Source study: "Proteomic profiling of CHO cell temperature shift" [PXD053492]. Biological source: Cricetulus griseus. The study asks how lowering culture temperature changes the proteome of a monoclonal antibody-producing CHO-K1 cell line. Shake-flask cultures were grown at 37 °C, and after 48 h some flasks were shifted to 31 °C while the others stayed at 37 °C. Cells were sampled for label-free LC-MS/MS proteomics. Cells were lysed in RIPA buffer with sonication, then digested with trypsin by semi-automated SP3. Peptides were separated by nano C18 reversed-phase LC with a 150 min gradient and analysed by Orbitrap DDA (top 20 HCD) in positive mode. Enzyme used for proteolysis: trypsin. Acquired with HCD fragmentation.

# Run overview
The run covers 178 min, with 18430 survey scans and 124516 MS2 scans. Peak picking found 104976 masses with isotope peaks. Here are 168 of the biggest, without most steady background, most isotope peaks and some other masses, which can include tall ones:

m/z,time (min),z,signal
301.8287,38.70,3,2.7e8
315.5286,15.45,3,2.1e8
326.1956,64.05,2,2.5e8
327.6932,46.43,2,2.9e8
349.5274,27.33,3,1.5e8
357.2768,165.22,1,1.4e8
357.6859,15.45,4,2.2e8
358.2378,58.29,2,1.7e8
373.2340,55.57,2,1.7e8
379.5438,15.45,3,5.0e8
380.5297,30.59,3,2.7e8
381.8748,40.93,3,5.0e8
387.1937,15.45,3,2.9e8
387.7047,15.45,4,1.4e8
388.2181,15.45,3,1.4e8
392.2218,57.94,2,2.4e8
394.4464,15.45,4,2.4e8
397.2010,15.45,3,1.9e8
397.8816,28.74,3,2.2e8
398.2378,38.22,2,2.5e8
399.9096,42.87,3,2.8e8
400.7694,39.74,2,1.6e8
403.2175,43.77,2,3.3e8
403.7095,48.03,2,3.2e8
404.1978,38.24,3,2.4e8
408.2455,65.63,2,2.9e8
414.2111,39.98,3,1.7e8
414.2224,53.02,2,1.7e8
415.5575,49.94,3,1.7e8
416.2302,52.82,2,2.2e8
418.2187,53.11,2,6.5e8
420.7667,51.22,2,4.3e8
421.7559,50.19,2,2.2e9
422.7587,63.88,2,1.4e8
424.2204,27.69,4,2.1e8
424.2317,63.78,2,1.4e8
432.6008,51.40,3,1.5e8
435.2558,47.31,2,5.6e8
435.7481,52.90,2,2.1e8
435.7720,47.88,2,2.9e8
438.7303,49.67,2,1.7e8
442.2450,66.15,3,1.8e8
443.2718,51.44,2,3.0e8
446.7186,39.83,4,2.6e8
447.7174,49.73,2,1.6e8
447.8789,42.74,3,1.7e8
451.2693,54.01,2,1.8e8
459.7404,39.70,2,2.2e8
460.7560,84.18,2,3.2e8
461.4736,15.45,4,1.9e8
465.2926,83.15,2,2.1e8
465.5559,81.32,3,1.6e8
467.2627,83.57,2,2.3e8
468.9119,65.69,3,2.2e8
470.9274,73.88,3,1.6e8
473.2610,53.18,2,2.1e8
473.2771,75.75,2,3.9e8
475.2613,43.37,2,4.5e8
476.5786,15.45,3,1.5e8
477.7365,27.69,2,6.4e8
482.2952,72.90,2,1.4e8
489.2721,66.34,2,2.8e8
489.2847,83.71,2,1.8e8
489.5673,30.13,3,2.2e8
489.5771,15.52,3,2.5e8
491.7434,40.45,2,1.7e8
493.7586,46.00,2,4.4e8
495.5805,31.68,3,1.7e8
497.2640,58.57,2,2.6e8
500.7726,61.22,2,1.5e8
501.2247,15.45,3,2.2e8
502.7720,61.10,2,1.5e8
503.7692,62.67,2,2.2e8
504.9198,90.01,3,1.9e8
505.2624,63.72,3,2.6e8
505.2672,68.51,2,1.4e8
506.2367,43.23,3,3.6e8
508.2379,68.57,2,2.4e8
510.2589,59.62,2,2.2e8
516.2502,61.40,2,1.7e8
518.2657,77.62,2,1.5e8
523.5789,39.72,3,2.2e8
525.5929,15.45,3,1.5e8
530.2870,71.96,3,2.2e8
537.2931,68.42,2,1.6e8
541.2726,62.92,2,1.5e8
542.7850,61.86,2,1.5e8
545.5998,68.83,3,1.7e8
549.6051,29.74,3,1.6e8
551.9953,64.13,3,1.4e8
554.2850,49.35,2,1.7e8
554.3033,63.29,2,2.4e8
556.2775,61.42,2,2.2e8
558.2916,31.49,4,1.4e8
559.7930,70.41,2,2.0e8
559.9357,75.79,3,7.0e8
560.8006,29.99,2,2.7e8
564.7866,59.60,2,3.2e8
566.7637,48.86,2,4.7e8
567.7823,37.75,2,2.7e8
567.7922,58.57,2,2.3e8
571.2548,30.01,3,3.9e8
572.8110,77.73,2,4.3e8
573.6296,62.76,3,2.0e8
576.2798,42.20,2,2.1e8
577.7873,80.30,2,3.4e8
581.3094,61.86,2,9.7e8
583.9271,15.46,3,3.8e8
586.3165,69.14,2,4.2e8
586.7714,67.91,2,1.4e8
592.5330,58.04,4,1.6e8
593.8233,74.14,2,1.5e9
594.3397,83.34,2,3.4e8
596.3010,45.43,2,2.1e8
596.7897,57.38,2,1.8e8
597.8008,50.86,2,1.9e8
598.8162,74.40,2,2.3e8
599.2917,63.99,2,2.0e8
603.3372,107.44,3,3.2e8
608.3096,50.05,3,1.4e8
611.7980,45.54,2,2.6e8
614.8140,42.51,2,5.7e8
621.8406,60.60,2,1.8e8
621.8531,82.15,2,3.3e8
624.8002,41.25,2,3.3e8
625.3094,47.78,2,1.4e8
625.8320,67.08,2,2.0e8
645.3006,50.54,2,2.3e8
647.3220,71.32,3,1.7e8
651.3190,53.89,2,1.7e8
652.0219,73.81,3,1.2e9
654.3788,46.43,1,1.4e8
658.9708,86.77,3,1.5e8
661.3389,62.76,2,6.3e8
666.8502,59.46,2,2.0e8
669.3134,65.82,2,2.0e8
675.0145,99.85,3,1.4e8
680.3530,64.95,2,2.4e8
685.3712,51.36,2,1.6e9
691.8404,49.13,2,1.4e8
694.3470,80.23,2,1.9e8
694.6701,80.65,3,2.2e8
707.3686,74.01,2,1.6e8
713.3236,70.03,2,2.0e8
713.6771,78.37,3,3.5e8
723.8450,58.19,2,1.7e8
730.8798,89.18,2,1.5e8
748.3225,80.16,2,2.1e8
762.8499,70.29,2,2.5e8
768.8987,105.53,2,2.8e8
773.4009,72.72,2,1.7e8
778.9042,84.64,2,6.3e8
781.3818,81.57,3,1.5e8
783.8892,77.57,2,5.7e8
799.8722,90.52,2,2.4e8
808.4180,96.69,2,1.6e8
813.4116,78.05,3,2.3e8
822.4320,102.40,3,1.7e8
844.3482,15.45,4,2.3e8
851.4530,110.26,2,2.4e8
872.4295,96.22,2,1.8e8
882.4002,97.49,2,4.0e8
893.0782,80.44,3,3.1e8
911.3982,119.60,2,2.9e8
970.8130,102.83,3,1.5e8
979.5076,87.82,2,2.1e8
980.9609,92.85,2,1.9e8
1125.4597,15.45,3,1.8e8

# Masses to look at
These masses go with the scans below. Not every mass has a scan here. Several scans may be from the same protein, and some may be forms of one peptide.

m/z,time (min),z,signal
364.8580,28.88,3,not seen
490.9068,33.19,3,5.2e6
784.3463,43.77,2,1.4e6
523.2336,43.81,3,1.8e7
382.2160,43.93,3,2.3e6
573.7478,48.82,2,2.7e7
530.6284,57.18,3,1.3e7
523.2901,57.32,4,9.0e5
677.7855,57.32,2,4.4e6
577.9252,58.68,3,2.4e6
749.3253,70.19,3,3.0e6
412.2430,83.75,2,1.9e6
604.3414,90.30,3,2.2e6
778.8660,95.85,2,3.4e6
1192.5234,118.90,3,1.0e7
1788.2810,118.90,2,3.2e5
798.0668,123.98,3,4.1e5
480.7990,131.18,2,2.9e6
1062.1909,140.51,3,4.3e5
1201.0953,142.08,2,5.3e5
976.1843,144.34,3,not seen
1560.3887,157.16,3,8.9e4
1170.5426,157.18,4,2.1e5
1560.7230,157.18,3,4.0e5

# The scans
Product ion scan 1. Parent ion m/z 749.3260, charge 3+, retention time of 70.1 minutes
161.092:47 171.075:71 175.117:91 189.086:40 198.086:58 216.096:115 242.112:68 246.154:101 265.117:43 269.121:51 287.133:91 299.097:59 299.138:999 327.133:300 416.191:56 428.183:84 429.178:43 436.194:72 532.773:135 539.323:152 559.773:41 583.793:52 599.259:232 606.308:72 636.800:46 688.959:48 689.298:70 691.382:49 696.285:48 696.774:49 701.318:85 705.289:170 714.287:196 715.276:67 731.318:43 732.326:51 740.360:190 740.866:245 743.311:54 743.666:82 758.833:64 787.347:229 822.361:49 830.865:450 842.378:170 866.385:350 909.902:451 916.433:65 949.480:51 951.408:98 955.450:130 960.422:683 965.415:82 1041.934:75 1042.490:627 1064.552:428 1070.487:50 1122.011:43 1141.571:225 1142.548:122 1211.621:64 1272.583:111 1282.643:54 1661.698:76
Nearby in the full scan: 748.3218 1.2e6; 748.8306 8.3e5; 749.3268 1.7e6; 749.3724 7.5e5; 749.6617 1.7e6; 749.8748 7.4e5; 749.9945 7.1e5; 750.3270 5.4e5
Peak assignments:
  175.117 y1 +R
  436.194 y3 +C(cam)T
  599.259 y4 +Y
  714.287 y5 +D
  842.378 y6 +K
  955.450 y7 +L
  1042.490 y8 +S
  1141.571 y9 +V
  1272.583 y10 +M
  636.800 y10++
  701.318 y11++ +E
  758.833 y12++ +D
  787.347 y13++ +G
  830.865 y14++ +S
  866.385 y15++ +A
  909.902 y16++ +S
  960.422 y17++ +T
  1041.934 y18++ +Y
  327.133 b2 +YY
  428.183 b3 +T
  696.285 y5-H2O
  822.361 y14-NH3++
  951.408 y17-H2O++
  299.138 a2
  743.311 precursor-H2O+++
  743.666 precursor-NH3+++
  161.092 int(TS-CO)
  171.075 int(TS-H2O)
  189.086 int(TS)
  265.117 int(YT)
Interpretation: YYTSASGDEMVSLKDYC(cam)TR, almost certain, 99%
From: Heat shock protein HSP 90-alpha (HSP90AA1, P46633)
Another precursor seems to contribute: QSAFPFESGRPFK/2 at m/z 749.38, with b2 216.096, b3 287.133, y6 691.382, y9 1064.552, y10 1211.621, y11 1282.643

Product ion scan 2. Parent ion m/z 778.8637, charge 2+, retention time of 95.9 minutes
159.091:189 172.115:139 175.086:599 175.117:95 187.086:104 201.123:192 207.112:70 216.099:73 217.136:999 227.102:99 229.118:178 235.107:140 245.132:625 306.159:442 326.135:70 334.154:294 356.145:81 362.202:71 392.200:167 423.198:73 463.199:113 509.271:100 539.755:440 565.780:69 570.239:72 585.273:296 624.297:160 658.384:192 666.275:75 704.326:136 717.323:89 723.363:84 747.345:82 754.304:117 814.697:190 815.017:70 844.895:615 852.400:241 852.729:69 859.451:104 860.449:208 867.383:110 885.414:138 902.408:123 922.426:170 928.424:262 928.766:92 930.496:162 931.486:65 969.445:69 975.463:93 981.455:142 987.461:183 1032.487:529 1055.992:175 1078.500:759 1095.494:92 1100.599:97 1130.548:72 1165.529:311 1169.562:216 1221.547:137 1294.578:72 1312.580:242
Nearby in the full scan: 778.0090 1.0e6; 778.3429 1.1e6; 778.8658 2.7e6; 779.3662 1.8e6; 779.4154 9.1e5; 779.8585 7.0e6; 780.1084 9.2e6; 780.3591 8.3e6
Peak assignments:
  362.202 y3 +SQK
  509.271 y4 +F
  624.297 y5 +D
  723.363 y6 +V
  852.400 y7 +E
  981.455 y8 +E
  1078.500 y9 +P
  539.755 y9++
  1165.529 y10 +S
  245.132 b2 +ML
  392.200 b3 +F
  1294.578 y11-H2O
  217.136 a2
  356.145 int(PEE)
  570.239 int(PEEVD)
Interpretation: MLFSPEEVDFSQK, almost certain, 99%
From: procollagen-proline 3-dioxygenase (P3h1, A0A9J7FC26)
Another precursor seems to contribute: FWEVISDEHGIDPTGTYHGDSDLQLER/4 at m/z 779.86, with y1 175.117, b2 334.154, b3 463.199, y5 658.384, y7 860.449, y9 1032.487

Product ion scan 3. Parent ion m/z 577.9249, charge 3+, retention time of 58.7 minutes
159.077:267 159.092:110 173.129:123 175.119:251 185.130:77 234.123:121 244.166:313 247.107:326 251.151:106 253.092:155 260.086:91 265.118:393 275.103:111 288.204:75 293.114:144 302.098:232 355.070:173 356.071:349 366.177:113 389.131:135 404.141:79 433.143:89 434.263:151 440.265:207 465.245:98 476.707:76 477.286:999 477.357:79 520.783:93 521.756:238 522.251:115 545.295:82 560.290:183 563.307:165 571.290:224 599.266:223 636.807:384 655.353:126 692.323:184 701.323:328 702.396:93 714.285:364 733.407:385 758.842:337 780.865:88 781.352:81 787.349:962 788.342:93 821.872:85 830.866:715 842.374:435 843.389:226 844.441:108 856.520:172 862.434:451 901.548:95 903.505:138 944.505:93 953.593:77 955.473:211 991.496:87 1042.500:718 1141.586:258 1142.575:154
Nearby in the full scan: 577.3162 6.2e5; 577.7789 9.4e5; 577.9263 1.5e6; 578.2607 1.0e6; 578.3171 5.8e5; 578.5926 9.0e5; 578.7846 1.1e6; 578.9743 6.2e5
Relative to scan 1, this peptide measures about 514.20 Da lighter. Recurring here: scan 1's y6, y8, y9, y10++, y11++, y12++, y13++ and y14++.
Peak assignments:
  175.119 y1 +R
  599.266 y4 +YC(cam)T
  714.285 y5 +D
  842.374 y6 +K
  955.473 y7 +L
  1042.500 y8 +S
  521.756 y8++
  1141.586 y9 +V
  571.290 y9++
  636.807 y10++ +M
  701.323 y11++ +E
  758.842 y12++ +D
  787.349 y13++ +G
  830.866 y14++ +S
  159.077 b2 +AS
  692.323 y11-H2O++
  821.872 y14-H2O++
  260.086 int(SGD)
  302.098 int(GDE)
  389.131 int(SGDE)
Interpretation: ASGDEMVSLKDYC(cam)TR, almost certain, 99%
From: Heat shock protein HSP 90-alpha (HSP90AA1, P46633)

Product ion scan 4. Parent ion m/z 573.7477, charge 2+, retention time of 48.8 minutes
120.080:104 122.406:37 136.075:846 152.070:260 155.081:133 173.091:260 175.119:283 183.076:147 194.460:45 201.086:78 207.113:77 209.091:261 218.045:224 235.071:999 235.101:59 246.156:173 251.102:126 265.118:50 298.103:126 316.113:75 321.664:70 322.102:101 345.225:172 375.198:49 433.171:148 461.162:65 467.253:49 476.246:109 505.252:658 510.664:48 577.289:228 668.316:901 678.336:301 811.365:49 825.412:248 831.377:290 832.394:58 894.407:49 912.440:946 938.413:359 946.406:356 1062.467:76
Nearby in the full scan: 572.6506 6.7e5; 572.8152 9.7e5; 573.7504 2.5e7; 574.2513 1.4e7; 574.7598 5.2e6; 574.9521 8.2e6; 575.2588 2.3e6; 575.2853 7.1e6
Peak assignments: nothing assigned
Interpretation: no confident match

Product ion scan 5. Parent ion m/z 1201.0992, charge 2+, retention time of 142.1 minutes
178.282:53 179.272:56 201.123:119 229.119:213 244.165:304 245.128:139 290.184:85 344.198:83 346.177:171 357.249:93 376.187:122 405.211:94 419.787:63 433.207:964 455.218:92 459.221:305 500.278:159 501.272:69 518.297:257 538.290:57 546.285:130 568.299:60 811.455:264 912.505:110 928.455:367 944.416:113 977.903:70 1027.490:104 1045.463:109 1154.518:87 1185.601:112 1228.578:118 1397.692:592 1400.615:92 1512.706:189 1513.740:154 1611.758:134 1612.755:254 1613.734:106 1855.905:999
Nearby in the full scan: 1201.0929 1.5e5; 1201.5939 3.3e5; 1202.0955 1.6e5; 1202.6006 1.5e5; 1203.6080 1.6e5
Peak assignments:
  244.165 y2 +PK
  357.249 y3 +I
  811.455 y7
  912.505 y8 +T
  1185.601 y10 +SW
  1397.692 y12 +PD
  1512.706 y13 +D
  1855.905 y16 +PFV
  928.455 y16++
  229.119 b2 +DI
  376.187 b3 +F
  433.207 b4 +G
  546.285 b5 +I
  201.123 a2
  405.211 a4
  518.297 a5
  245.128 int(PF)
  344.198 int(PFV)
  459.221 int(PFVD)
  568.299 int(PEEVI)
Interpretation: DIFGIPFVDPDSWTPEEVIPK, almost certain, 99%
From: procollagen-proline 3-dioxygenase (P3h1, A0A9J7FC26)

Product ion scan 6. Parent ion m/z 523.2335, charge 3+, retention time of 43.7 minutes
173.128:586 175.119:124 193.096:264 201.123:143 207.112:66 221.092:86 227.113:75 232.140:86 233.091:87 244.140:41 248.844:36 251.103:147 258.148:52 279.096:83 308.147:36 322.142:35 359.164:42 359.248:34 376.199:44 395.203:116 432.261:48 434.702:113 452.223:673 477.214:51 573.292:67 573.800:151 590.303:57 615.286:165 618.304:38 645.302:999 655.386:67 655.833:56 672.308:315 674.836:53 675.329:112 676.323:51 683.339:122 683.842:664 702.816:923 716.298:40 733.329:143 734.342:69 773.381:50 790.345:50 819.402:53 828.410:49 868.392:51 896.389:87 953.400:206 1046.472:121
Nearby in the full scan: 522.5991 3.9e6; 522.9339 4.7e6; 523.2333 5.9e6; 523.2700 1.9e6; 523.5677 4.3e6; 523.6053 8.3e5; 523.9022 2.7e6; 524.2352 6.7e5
Peak assignments:
  175.119 y1 +R
  232.140 y2 +G
  395.203 y3 +Y
  452.223 y4 +G
  615.286 y5 +Y
  308.147 y5++
  672.308 y6 +G
  1046.472 y10
  645.302 y12++ +SR
  702.816 y13++ +D
  279.096 b2 +YD
  733.329 b7
  896.389 b8 +Y
  953.400 b9 +G
  477.214 b9++
  716.298 b7-NH3
  251.103 a2
  868.392 a8
  193.096 int(GY-CO)
  221.092 int(GY)
  244.140 int(SR)
  359.164 int(DSR)
Interpretation: YDSRPGGYGYGYGR, almost certain, 99%
From: RNA-binding protein 3 (H671_xg20663, A0A061HZB0)

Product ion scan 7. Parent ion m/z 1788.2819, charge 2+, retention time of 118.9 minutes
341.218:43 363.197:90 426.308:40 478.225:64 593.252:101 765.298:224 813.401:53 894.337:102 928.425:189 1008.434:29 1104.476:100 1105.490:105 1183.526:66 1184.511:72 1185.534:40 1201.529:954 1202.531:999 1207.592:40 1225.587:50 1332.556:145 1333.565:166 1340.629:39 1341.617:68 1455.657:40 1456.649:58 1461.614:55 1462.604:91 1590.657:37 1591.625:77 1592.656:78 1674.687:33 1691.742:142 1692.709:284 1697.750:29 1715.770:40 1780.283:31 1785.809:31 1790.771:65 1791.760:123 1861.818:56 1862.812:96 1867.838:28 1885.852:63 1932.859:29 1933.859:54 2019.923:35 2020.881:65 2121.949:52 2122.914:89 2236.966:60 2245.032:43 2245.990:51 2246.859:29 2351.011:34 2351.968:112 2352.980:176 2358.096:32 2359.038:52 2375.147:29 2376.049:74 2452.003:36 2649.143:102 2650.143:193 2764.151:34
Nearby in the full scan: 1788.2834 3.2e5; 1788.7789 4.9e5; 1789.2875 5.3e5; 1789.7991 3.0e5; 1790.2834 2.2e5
Peak assignments:
  363.197 y3 +TSR
  478.225 y4 +D
  593.252 y5 +D
  765.298 y7 +GD
  894.337 y8 +E
  1104.476 y10 +PL
  1201.529 y11 +P
  1332.556 y12 +M
  1461.614 y13 +E
  1590.657 y14 +E
  1790.771 y16 +VT
  1861.818 y17 +A
  1932.859 y18 +A
  2351.011 y22
  341.218 b4
  813.401 b8
  928.425 b9 +D
  1225.587 b12 +PTV
  1340.629 b13 +D
  1455.657 b14 +D
  1785.809 b18
  1183.526 y11-H2O
  1184.511 y11-NH3
  1674.687 y15-NH3
  1207.592 b12-H2O
  1202.531 y11 isotope
  1333.565 y12 isotope
  1456.649 b14 isotope
  1791.760 y16 isotope
  1862.812 y17 isotope
  1933.859 y18 isotope
Interpretation: LGLGIDEDDPTVDDTSAAVTEEMPPLEGDDDTSR, almost certain, 99%
From: Heat shock protein HSP 90-alpha (HSP90AA1, P46633)

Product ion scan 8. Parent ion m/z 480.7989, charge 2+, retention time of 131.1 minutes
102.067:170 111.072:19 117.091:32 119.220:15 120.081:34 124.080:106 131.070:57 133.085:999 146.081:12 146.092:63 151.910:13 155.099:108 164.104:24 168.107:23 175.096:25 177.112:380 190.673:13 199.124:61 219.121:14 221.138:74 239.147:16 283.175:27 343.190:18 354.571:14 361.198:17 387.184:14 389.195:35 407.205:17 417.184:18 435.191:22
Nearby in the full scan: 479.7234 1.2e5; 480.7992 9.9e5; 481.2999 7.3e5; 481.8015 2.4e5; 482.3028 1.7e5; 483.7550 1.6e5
Peak assignments: nothing assigned
Interpretation: no confident match

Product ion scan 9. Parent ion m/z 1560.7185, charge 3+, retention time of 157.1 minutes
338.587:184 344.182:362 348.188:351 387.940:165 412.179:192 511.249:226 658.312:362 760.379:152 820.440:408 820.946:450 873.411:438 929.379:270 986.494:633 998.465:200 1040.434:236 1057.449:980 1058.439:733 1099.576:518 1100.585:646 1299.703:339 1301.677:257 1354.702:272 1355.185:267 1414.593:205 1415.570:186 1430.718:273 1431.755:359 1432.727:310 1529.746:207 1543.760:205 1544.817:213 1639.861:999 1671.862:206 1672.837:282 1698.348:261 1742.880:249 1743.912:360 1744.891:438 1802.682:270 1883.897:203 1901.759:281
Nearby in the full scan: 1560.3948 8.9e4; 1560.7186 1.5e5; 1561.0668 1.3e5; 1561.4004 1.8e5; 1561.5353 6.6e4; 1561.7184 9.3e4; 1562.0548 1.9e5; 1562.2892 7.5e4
Peak assignments:
  348.188 y3 +SNK
  511.249 y4 +Y
  658.312 y5 +F
  873.411 y7 +NT
  986.494 y8 +I
  1099.576 y9 +I
  1299.703 y11 +SL
  1430.718 y12 +M
  1671.862 y14 +QL
  1742.880 y15 +A
  929.379 b8
  1058.439 b9 +Q(deam)
  1415.570 b12 +PME
  1802.682 b15 +EEE
  1901.759 b16 +V
  1040.434 b9-H2O
  1100.585 y9 isotope
Interpretation: PEETQTQDQ(deam)PMEEEEVETFAFQAEIAQLMSLIINTFYSNK, about even, 60% / PEETQTQDQPMEEEEVETFAFQAEIAQ(deam)LMSLIINTFYSNK, less likely, 5%
From: Heat shock protein HSP 90-alpha (HSP90AA1, P46633), if the peptide is right

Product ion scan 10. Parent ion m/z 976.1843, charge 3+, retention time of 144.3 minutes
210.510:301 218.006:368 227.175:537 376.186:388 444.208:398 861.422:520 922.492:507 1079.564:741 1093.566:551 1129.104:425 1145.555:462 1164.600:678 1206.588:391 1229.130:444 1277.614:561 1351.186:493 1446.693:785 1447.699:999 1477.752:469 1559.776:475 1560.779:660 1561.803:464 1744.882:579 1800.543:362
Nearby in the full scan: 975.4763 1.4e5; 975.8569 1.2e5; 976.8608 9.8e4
Peak assignments:
  861.422 y8
  1145.555 y10 +FH
  1446.693 y13 +SVD
  1559.776 y14 +L
  1079.564 y20++
  1129.104 y21++ +V
  1164.600 y22++ +A
  1229.130 y23++ +E
  227.175 b2 +LL
  1447.699 y13 isotope
  1560.779 y14 isotope
Interpretation: LLSGVEAVN(deam)SIVALLSVDFHALEQDASK, about even, 40%
From: Integrator complex subunit 2 (Ints2, A0A061I0S4), if the peptide is right

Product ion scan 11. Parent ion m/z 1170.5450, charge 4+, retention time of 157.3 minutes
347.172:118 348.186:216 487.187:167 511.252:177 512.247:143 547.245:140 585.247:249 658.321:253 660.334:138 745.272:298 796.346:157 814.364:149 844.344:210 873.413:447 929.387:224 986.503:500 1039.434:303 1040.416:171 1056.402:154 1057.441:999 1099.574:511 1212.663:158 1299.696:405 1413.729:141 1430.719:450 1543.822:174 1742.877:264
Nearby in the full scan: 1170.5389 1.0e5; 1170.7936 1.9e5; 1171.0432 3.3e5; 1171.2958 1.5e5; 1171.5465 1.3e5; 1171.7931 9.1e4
Peak assignments:
  348.186 y3 +SNK
  511.252 y4 +Y
  658.321 y5 +F
  873.413 y7 +NT
  986.503 y8 +I
  1099.574 y9 +I
  1212.663 y10 +L
  1299.696 y11 +S
  1430.719 y12 +M
  1543.822 y13 +L
  585.247 b5
  814.364 b7 +TQ
  929.387 b8 +D
  1057.441 b9 +Q
  1413.729 y12-NH3
  796.346 b7-H2O
  1039.434 b9-H2O
  1040.416 b9-NH3
  347.172 int(AFQ)
  487.187 int(PMEE)
  745.272 int(PMEEEE)
Interpretation: PEETQTQDQPMEEEEVETFAFQAEIAQLMSLIINTFYSNK, highly likely, 90%
From: Heat shock protein HSP 90-alpha (HSP90AA1, P46633)

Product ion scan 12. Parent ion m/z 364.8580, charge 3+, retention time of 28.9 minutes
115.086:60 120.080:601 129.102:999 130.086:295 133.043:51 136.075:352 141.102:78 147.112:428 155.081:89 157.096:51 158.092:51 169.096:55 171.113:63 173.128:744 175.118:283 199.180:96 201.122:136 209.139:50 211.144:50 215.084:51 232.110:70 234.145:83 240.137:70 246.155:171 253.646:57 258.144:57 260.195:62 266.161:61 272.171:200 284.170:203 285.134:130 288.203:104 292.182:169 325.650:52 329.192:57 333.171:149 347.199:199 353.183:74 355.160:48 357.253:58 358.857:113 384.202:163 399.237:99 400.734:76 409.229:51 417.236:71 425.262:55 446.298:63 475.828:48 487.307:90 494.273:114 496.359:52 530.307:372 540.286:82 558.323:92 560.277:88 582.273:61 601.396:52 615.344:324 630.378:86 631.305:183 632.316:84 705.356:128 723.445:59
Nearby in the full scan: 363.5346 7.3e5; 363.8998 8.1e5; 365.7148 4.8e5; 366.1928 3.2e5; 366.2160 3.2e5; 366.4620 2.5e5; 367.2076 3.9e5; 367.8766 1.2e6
Peak assignments:
  175.118 y1 +R
  246.155 y2 +A
  347.199 y3 +T
  494.273 y4 +F
  705.356 y6 +PN
  353.183 y6++
  417.236 y7++ +K
  158.092 y1-NH3
  329.192 y3-H2O
  582.273 b5-NH3
  133.043 a1
  232.110 a2
  358.857 precursor-H2O+++
  120.080 imm F
Interpretation: C(cam)VKPNFTAR, almost certain, 99%
From: Nucleolar protein 11 isoform X5 (Nol11, A0A9J7GB79)

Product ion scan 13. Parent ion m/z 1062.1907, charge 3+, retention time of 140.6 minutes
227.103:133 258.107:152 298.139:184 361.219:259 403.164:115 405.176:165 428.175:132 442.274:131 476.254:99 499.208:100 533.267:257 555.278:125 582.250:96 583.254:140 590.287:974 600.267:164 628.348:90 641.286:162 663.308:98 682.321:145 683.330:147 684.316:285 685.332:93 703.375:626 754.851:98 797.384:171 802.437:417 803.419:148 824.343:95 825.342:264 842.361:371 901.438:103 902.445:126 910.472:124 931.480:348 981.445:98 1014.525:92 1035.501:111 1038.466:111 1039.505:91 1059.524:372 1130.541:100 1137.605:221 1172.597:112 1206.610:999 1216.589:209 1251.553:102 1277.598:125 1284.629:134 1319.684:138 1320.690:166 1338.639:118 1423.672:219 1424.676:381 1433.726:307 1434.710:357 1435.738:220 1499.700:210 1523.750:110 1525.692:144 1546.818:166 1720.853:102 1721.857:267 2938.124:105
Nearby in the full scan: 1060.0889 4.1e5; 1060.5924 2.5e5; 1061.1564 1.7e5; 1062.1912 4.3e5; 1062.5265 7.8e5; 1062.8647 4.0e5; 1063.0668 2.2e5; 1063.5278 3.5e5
Peak assignments:
  361.219 y3 +SVR
  476.254 y4 +D
  533.267 y5 +G
  590.287 y6 +G
  703.375 y7 +I
  802.437 y8 +V
  931.480 y9 +E
  1059.524 y10 +Q
  1206.610 y11 +F
  1319.684 y12 +I
  1433.726 y13 +N
  1546.818 y14 +L
  428.175 b4
  499.208 b5 +A
  600.267 b6 +T
  842.361 b8 +NQ
  1038.466 b10 +PV
  1525.692 b14
  1014.525 y18-H2O++
  1284.629 y23-NH3++
  1434.710 y26-H2O++
  582.250 b6-H2O
  824.343 b8-H2O
  825.342 b8-NH3
  1251.553 b12-NH3
  227.103 int(PE)
  258.107 int(EQ)
  298.139 int(PEA)
  405.176 int(FQE)
  555.278 int(PVTEQ)
  641.286 int(PEATNQ)
  684.316 int(PVTEQE)
  1320.690 y12 isotope
Interpretation: SNPEATNQPVTEQEILNIFQEVIGGDSVR, almost certain, 99%
From: Integrator complex subunit 2 (Ints2, A0A061I0S4)

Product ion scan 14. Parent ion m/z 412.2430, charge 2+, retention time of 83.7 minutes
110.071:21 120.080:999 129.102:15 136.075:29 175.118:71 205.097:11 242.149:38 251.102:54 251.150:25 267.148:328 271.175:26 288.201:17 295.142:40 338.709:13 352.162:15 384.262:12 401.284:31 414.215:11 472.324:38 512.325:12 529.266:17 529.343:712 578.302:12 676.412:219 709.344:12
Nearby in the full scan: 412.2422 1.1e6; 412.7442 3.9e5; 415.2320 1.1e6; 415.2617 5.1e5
Peak assignments:
  175.118 y1 +R
  288.201 y2 +L
  401.284 y3 +L
  472.324 y4 +A
  529.343 y5 +G
  676.412 y6 +F
  338.709 y6++
  295.142 b2 +FF
  352.162 b3 +G
  271.175 y2-NH3
  384.262 y3-NH3
  267.148 a2
  205.097 int(FG)
  242.149 int(GAL)
  120.080 imm F
Interpretation: FFGALLR, almost certain, 99%
From: procollagen-proline 3-dioxygenase (P3h1, A0A9J7FC26)

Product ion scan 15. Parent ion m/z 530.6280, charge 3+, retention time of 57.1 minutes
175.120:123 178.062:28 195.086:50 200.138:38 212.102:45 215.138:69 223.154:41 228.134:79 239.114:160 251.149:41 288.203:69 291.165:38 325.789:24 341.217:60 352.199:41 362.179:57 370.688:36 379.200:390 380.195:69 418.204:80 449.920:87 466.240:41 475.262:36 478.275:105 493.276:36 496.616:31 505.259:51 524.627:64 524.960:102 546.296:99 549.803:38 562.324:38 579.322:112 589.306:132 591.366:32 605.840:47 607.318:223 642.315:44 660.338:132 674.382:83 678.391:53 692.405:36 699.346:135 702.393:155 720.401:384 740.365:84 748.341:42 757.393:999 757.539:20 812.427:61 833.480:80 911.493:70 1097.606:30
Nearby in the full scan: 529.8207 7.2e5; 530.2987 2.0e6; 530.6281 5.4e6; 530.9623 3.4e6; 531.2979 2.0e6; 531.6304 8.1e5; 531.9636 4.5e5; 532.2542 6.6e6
Peak assignments:
  175.120 y1 +R
  418.204 y3 +QD
  546.296 y4 +K
  660.338 y5 +N
  757.393 y6 +P
  379.200 y6++
  1097.606 y9 +NII
  605.840 y10++ +I
  674.382 y11++ +H
  449.920 y11+++
  380.195 b3 +ELH
  493.276 b4 +I
  607.318 b5 +N
  720.401 b6 +I
  833.480 b7 +I
  740.365 y6-NH3
  370.688 y6-NH3++
  362.179 b3-H2O
  475.262 b4-H2O
  589.306 b5-H2O
  702.393 b6-H2O
  215.138 a2
  352.199 a3
  579.322 a5
  692.405 a6
  524.627 precursor-H2O+++
  524.960 precursor-NH3+++
  200.138 int(IN-CO)
  212.102 int(PN)
  223.154 int(LH-CO)
  228.134 int(IN)
  251.149 int(LH)
  341.217 int(INI)
  478.275 int(LHIN)
Interpretation: ELHINIIPNKQDR, about even, 50% / ELHINLIPNKQDR, about even, 50%
From: Heat shock protein HSP 90-alpha (HSP90AA1, P46633)

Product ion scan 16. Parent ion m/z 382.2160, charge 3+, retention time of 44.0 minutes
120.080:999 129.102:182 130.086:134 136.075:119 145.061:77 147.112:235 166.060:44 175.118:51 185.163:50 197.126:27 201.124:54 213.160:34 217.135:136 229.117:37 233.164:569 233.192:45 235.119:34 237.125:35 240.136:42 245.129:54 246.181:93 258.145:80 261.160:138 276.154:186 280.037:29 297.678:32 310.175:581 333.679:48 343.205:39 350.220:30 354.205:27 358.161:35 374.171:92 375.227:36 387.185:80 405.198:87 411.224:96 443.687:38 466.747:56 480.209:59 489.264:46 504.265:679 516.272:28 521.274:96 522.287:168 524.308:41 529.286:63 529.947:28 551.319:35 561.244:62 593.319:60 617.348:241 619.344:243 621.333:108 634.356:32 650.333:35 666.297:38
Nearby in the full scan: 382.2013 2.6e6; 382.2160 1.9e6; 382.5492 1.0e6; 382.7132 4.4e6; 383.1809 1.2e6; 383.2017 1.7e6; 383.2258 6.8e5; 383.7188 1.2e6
Peak assignments:
  147.112 y1 +K
  310.175 y2 +Y
  411.224 y3 +T
  524.308 y4 +L
  466.747 y8++
  516.272 y9++ +V
  213.160 b2 +IV
  350.220 b3 +H
  621.333 b6 +GDV
  129.102 y1-H2O
  130.086 y1-NH3
  504.265 b5-H2O
  185.163 a2
  136.075 imm Y
Interpretation: IVHGDVLTYK, almost certain, 99%
From: rRNA adenine N(6)-methyltransferase (A0A8C2MYZ0)

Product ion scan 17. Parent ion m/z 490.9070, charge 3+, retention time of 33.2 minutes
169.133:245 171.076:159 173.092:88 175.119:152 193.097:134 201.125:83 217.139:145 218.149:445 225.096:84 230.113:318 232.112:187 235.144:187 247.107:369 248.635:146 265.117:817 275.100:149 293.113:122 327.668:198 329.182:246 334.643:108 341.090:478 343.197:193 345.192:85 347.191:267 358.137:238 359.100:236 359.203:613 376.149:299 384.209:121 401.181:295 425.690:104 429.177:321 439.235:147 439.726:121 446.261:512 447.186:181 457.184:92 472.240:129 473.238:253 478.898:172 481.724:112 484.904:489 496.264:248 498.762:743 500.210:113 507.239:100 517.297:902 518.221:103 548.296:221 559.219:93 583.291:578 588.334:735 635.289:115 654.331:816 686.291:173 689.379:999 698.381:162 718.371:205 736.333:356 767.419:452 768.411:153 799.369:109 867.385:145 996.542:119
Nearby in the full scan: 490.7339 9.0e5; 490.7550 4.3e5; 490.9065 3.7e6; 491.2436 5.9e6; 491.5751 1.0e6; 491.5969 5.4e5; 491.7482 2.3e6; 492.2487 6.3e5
Peak assignments:
  175.119 y1 +R
  359.203 y3 +PS
  496.264 y4 +H
  248.635 y4++
  583.291 y5 +S
  654.331 y6 +A
  327.668 y6++
  767.419 y7 +L
  384.209 y7++
  498.762 y9++ +TQ
  548.296 y10++ +V
  439.235 y8-H2O++
  439.726 y8-NH3++
  359.100 b3-NH3
  457.184 b4-H2O
  559.219 b5-NH3
  686.291 b6-H2O
  799.369 b7-H2O
  484.904 precursor-H2O+++
  329.182 int(VTQ)
  343.197 int(TQL)
Interpretation: QSC(cam)VTQLASHPSR, almost certain, 99%
From: procollagen-proline 3-dioxygenase (P3h1, A0A9J7FC26)
Another precursor seems to contribute: EYTAAVEAK/2 at m/z 491.25, with y2 218.149, b2 293.113, y3 347.191, y4 446.261, y5 517.297, y6 588.334, y7 689.379

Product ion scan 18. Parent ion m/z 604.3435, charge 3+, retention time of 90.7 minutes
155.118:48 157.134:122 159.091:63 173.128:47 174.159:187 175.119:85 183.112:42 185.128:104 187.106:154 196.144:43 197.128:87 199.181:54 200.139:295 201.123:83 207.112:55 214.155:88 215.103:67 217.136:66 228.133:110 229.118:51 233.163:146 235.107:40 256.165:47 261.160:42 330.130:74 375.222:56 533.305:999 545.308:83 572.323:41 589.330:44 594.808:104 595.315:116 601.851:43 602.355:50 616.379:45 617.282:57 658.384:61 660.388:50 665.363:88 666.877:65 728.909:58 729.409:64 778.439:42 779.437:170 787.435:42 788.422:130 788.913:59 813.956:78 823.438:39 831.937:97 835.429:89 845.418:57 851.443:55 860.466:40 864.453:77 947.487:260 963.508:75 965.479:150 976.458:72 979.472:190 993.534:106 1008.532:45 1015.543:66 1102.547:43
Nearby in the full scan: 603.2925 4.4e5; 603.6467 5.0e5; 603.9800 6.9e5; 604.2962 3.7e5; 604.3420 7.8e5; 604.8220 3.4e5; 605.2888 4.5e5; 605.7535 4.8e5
Peak assignments:
  175.119 y1 +R
  545.308 y4 +EQL
  658.384 y5 +L
  787.435 y6 +E
  1015.543 y8 +DL
  572.323 y9++ +K
  728.909 y12++ +LAE
  778.439 y13++ +V
  813.956 y14++ +A
  185.128 b2 +AL
  256.165 b3 +A
  157.134 a2
  729.409 y12++ isotope
Interpretation: ALAVLAEKDLELEQLR, highly likely, 90%
From: GRIP and coiled-coil domain-containing protein 1 (Gcc1, G3GZ80)

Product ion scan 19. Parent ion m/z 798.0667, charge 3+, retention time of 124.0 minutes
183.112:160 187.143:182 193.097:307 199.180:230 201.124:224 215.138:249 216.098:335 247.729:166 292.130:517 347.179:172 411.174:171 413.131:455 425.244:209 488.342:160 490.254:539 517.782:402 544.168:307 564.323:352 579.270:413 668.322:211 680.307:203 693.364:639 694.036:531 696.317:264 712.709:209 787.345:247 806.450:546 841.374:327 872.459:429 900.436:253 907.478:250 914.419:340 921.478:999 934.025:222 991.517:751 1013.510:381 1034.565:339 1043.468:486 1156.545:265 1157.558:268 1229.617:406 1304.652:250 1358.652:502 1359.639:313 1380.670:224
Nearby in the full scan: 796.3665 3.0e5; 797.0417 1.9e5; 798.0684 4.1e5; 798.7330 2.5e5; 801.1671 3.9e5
Peak assignments:
  564.323 y4
  693.364 y5 +E
  806.450 y6 +L
  921.478 y7 +D
  1034.565 y8 +L
  517.782 y8++
  907.478 y15++
  991.517 y17++ +PA
  712.709 y19+++ +GP
  411.174 b4
  579.270 b6 +PA
  787.345 b8 +AH
  900.436 b9 +L
  1013.510 b10 +L
  1229.617 b12 +SE
  1358.652 b13 +E
  183.112 int(LS-H2O)
  201.124 int(LS)
Interpretation: C(pyrocam)LGPPAAHLLSEELDLEFNKR, more likely than not, 70%
From: procollagen-proline 3-dioxygenase (P3h1, A0A9J7FC26), if the peptide is right

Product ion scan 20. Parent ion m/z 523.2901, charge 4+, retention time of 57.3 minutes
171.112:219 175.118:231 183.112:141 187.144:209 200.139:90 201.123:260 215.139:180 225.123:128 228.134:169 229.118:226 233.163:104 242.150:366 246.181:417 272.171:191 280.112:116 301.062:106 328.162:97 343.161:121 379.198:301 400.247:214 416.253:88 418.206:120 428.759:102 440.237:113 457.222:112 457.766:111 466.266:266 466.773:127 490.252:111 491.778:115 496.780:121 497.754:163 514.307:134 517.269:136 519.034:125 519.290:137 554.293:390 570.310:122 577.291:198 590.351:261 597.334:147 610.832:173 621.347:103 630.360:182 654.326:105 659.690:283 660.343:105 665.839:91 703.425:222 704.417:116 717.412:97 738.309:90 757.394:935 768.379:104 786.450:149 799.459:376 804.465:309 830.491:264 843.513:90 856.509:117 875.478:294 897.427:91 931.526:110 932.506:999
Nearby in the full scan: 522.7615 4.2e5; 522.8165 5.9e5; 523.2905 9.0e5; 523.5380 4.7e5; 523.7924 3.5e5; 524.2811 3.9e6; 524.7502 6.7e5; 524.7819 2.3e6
Peak assignments:
  175.118 y1 +R
  418.206 y3 +QD
  660.343 y5 +NK
  757.394 y6 +P
  379.198 y6++
  931.526 y16++
  621.347 y16+++
  659.690 y17+++ +D
  229.118 b2 +LD
  554.293 b10++
  610.832 b11++ +I
  597.334 y10-NH3++
  201.123 a2
  519.034 precursor-NH3++++
Interpretation: LDSGKELHINIIPNKQDR, about even, 45% / LDSGKELHINLIPNKQDR, about even, 45%
From: Heat shock protein HSP 90-alpha (HSP90AA1, P46633)

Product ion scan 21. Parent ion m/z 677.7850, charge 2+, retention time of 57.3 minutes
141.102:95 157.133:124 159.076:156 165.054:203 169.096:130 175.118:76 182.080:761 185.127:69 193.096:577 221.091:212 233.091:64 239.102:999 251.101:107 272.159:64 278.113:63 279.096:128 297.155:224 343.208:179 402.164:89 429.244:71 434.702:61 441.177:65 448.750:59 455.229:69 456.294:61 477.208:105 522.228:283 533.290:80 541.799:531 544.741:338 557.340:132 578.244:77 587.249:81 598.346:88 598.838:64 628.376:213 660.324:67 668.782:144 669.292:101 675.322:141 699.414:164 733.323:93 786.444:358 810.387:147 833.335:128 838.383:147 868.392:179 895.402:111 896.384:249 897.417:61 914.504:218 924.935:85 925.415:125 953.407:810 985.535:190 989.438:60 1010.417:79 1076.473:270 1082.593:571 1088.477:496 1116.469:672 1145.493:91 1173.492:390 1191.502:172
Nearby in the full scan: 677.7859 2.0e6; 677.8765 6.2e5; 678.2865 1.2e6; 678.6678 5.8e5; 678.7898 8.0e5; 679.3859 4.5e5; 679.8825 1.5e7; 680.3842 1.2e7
Relative to scan 6, the neutral mass is about 213.12 Da lighter. The peaks in common include scan 6's b2, b7, b8, b9 and b9++. Moved by the same mass: that scan's y3 to 182.080 (y1 here), y4 to 239.102 (y2 here), y5 to 402.164 (y3 here), y10 to 833.335 (y8 here).
Peak assignments:
  182.080 y1 +Y
  239.102 y2 +G
  402.164 y3 +Y
  833.335 y8
  989.438 y9 +R
  1076.473 y10 +S
  1191.502 y11 +D
  279.096 b2 +YD
  522.228 b4 +SR
  733.323 b7 +PGG
  896.384 b8 +Y
  953.407 b9 +G
  477.208 b9++
  1116.469 b10 +Y
  1173.492 b11 +G
  587.249 b11++
  221.091 y2-H2O
  441.177 y4-H2O
  578.244 b11-H2O++
  251.101 a2
  868.392 a8
  925.415 a9
  1088.477 a10
  1145.493 a11
  668.782 precursor-H2O++
  278.113 int(GGY)
Interpretation: YDSRPGGYGYGY, almost certain, 99%
From: RNA-binding protein 3 (H671_xg20663, A0A061HZB0)

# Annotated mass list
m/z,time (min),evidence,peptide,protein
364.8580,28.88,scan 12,C(cam)VKPNFTAR,Nol11
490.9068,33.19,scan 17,QSC(cam)VTQLASHPSR,P3h1
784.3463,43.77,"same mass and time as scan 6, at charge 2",YDSRPGGYGYGYGR,RNA-binding protein 3 (A0A061HZB0)
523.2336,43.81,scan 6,YDSRPGGYGYGYGR,RNA-binding protein 3 (A0A061HZB0)
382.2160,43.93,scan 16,IVHGDVLTYK,rRNA adenine N(6)-methyltransferase (A0A8C2MYZ0)
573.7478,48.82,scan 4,not assigned,-
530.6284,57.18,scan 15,ELHINIIPNKQDR (I or L uncertain),HSP90AA1
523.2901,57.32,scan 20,LDSGKELHINIIPNKQDR (I or L uncertain),HSP90AA1
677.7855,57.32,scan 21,YDSRPGGYGYGY,RNA-binding protein 3 (A0A061HZB0)
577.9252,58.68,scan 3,ASGDEMVSLKDYC(cam)TR,HSP90AA1
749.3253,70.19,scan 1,YYTSASGDEMVSLKDYC(cam)TR,HSP90AA1
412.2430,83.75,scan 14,FFGALLR,P3h1
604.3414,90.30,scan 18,ALAVLAEKDLELEQLR,Gcc1
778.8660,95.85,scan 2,MLFSPEEVDFSQK,P3h1
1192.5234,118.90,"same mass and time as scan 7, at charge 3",LGLGIDEDDPTVDDTSAAVTEEMPPLEGDDDTSR,HSP90AA1
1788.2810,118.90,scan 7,LGLGIDEDDPTVDDTSAAVTEEMPPLEGDDDTSR,HSP90AA1
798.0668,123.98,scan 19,C(pyrocam)LGPPAAHLLSEELDLEFNKR (uncertain),"P3h1, if the peptide is right"
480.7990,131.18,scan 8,not assigned,-
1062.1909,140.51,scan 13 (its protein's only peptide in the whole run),SNPEATNQPVTEQEILNIFQEVIGGDSVR,Ints2 (rests on one peptide)
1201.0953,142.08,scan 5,DIFGIPFVDPDSWTPEEVIPK,P3h1
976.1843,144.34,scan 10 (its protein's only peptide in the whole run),LLSGVEAVN(deam)SIVALLSVDFHALEQDASK (only a guess),"Ints2, if the peptide is right (rests on one peptide)"
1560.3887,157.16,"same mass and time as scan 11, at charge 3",PEETQTQDQPMEEEEVETFAFQAEIAQLMSLIINTFYSNK,HSP90AA1
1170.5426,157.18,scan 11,PEETQTQDQPMEEEEVETFAFQAEIAQLMSLIINTFYSNK,HSP90AA1
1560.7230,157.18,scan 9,PEETQTQDQ(deam)PMEEEEVETFAFQAEIAQLMSLIINTFYSNK (uncertain),"HSP90AA1, if the peptide is right"

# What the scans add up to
- Scans 1, 3, 7, 11, 15 and 20: 6 peptides of Heat shock protein HSP 90-alpha (HSP90AA1, P46633). These scans cover residues 2-41, 70-87, 466-484 and 695-728 of its 733 residues. Scan 9 may belong here too.
- Scans 2, 5, 14 and 17: 4 peptides of procollagen-proline 3-dioxygenase (P3h1, A0A9J7FC26). These scans cover residues 112-118, 283-295, 384-404 and 725-737 of its 765 residues. Scan 19 may belong here too.
- Scans 6 and 21: 2 peptides of RNA-binding protein 3 (H671_xg20663, A0A061HZB0). These scans cover residues 117-130 of its 155 residues.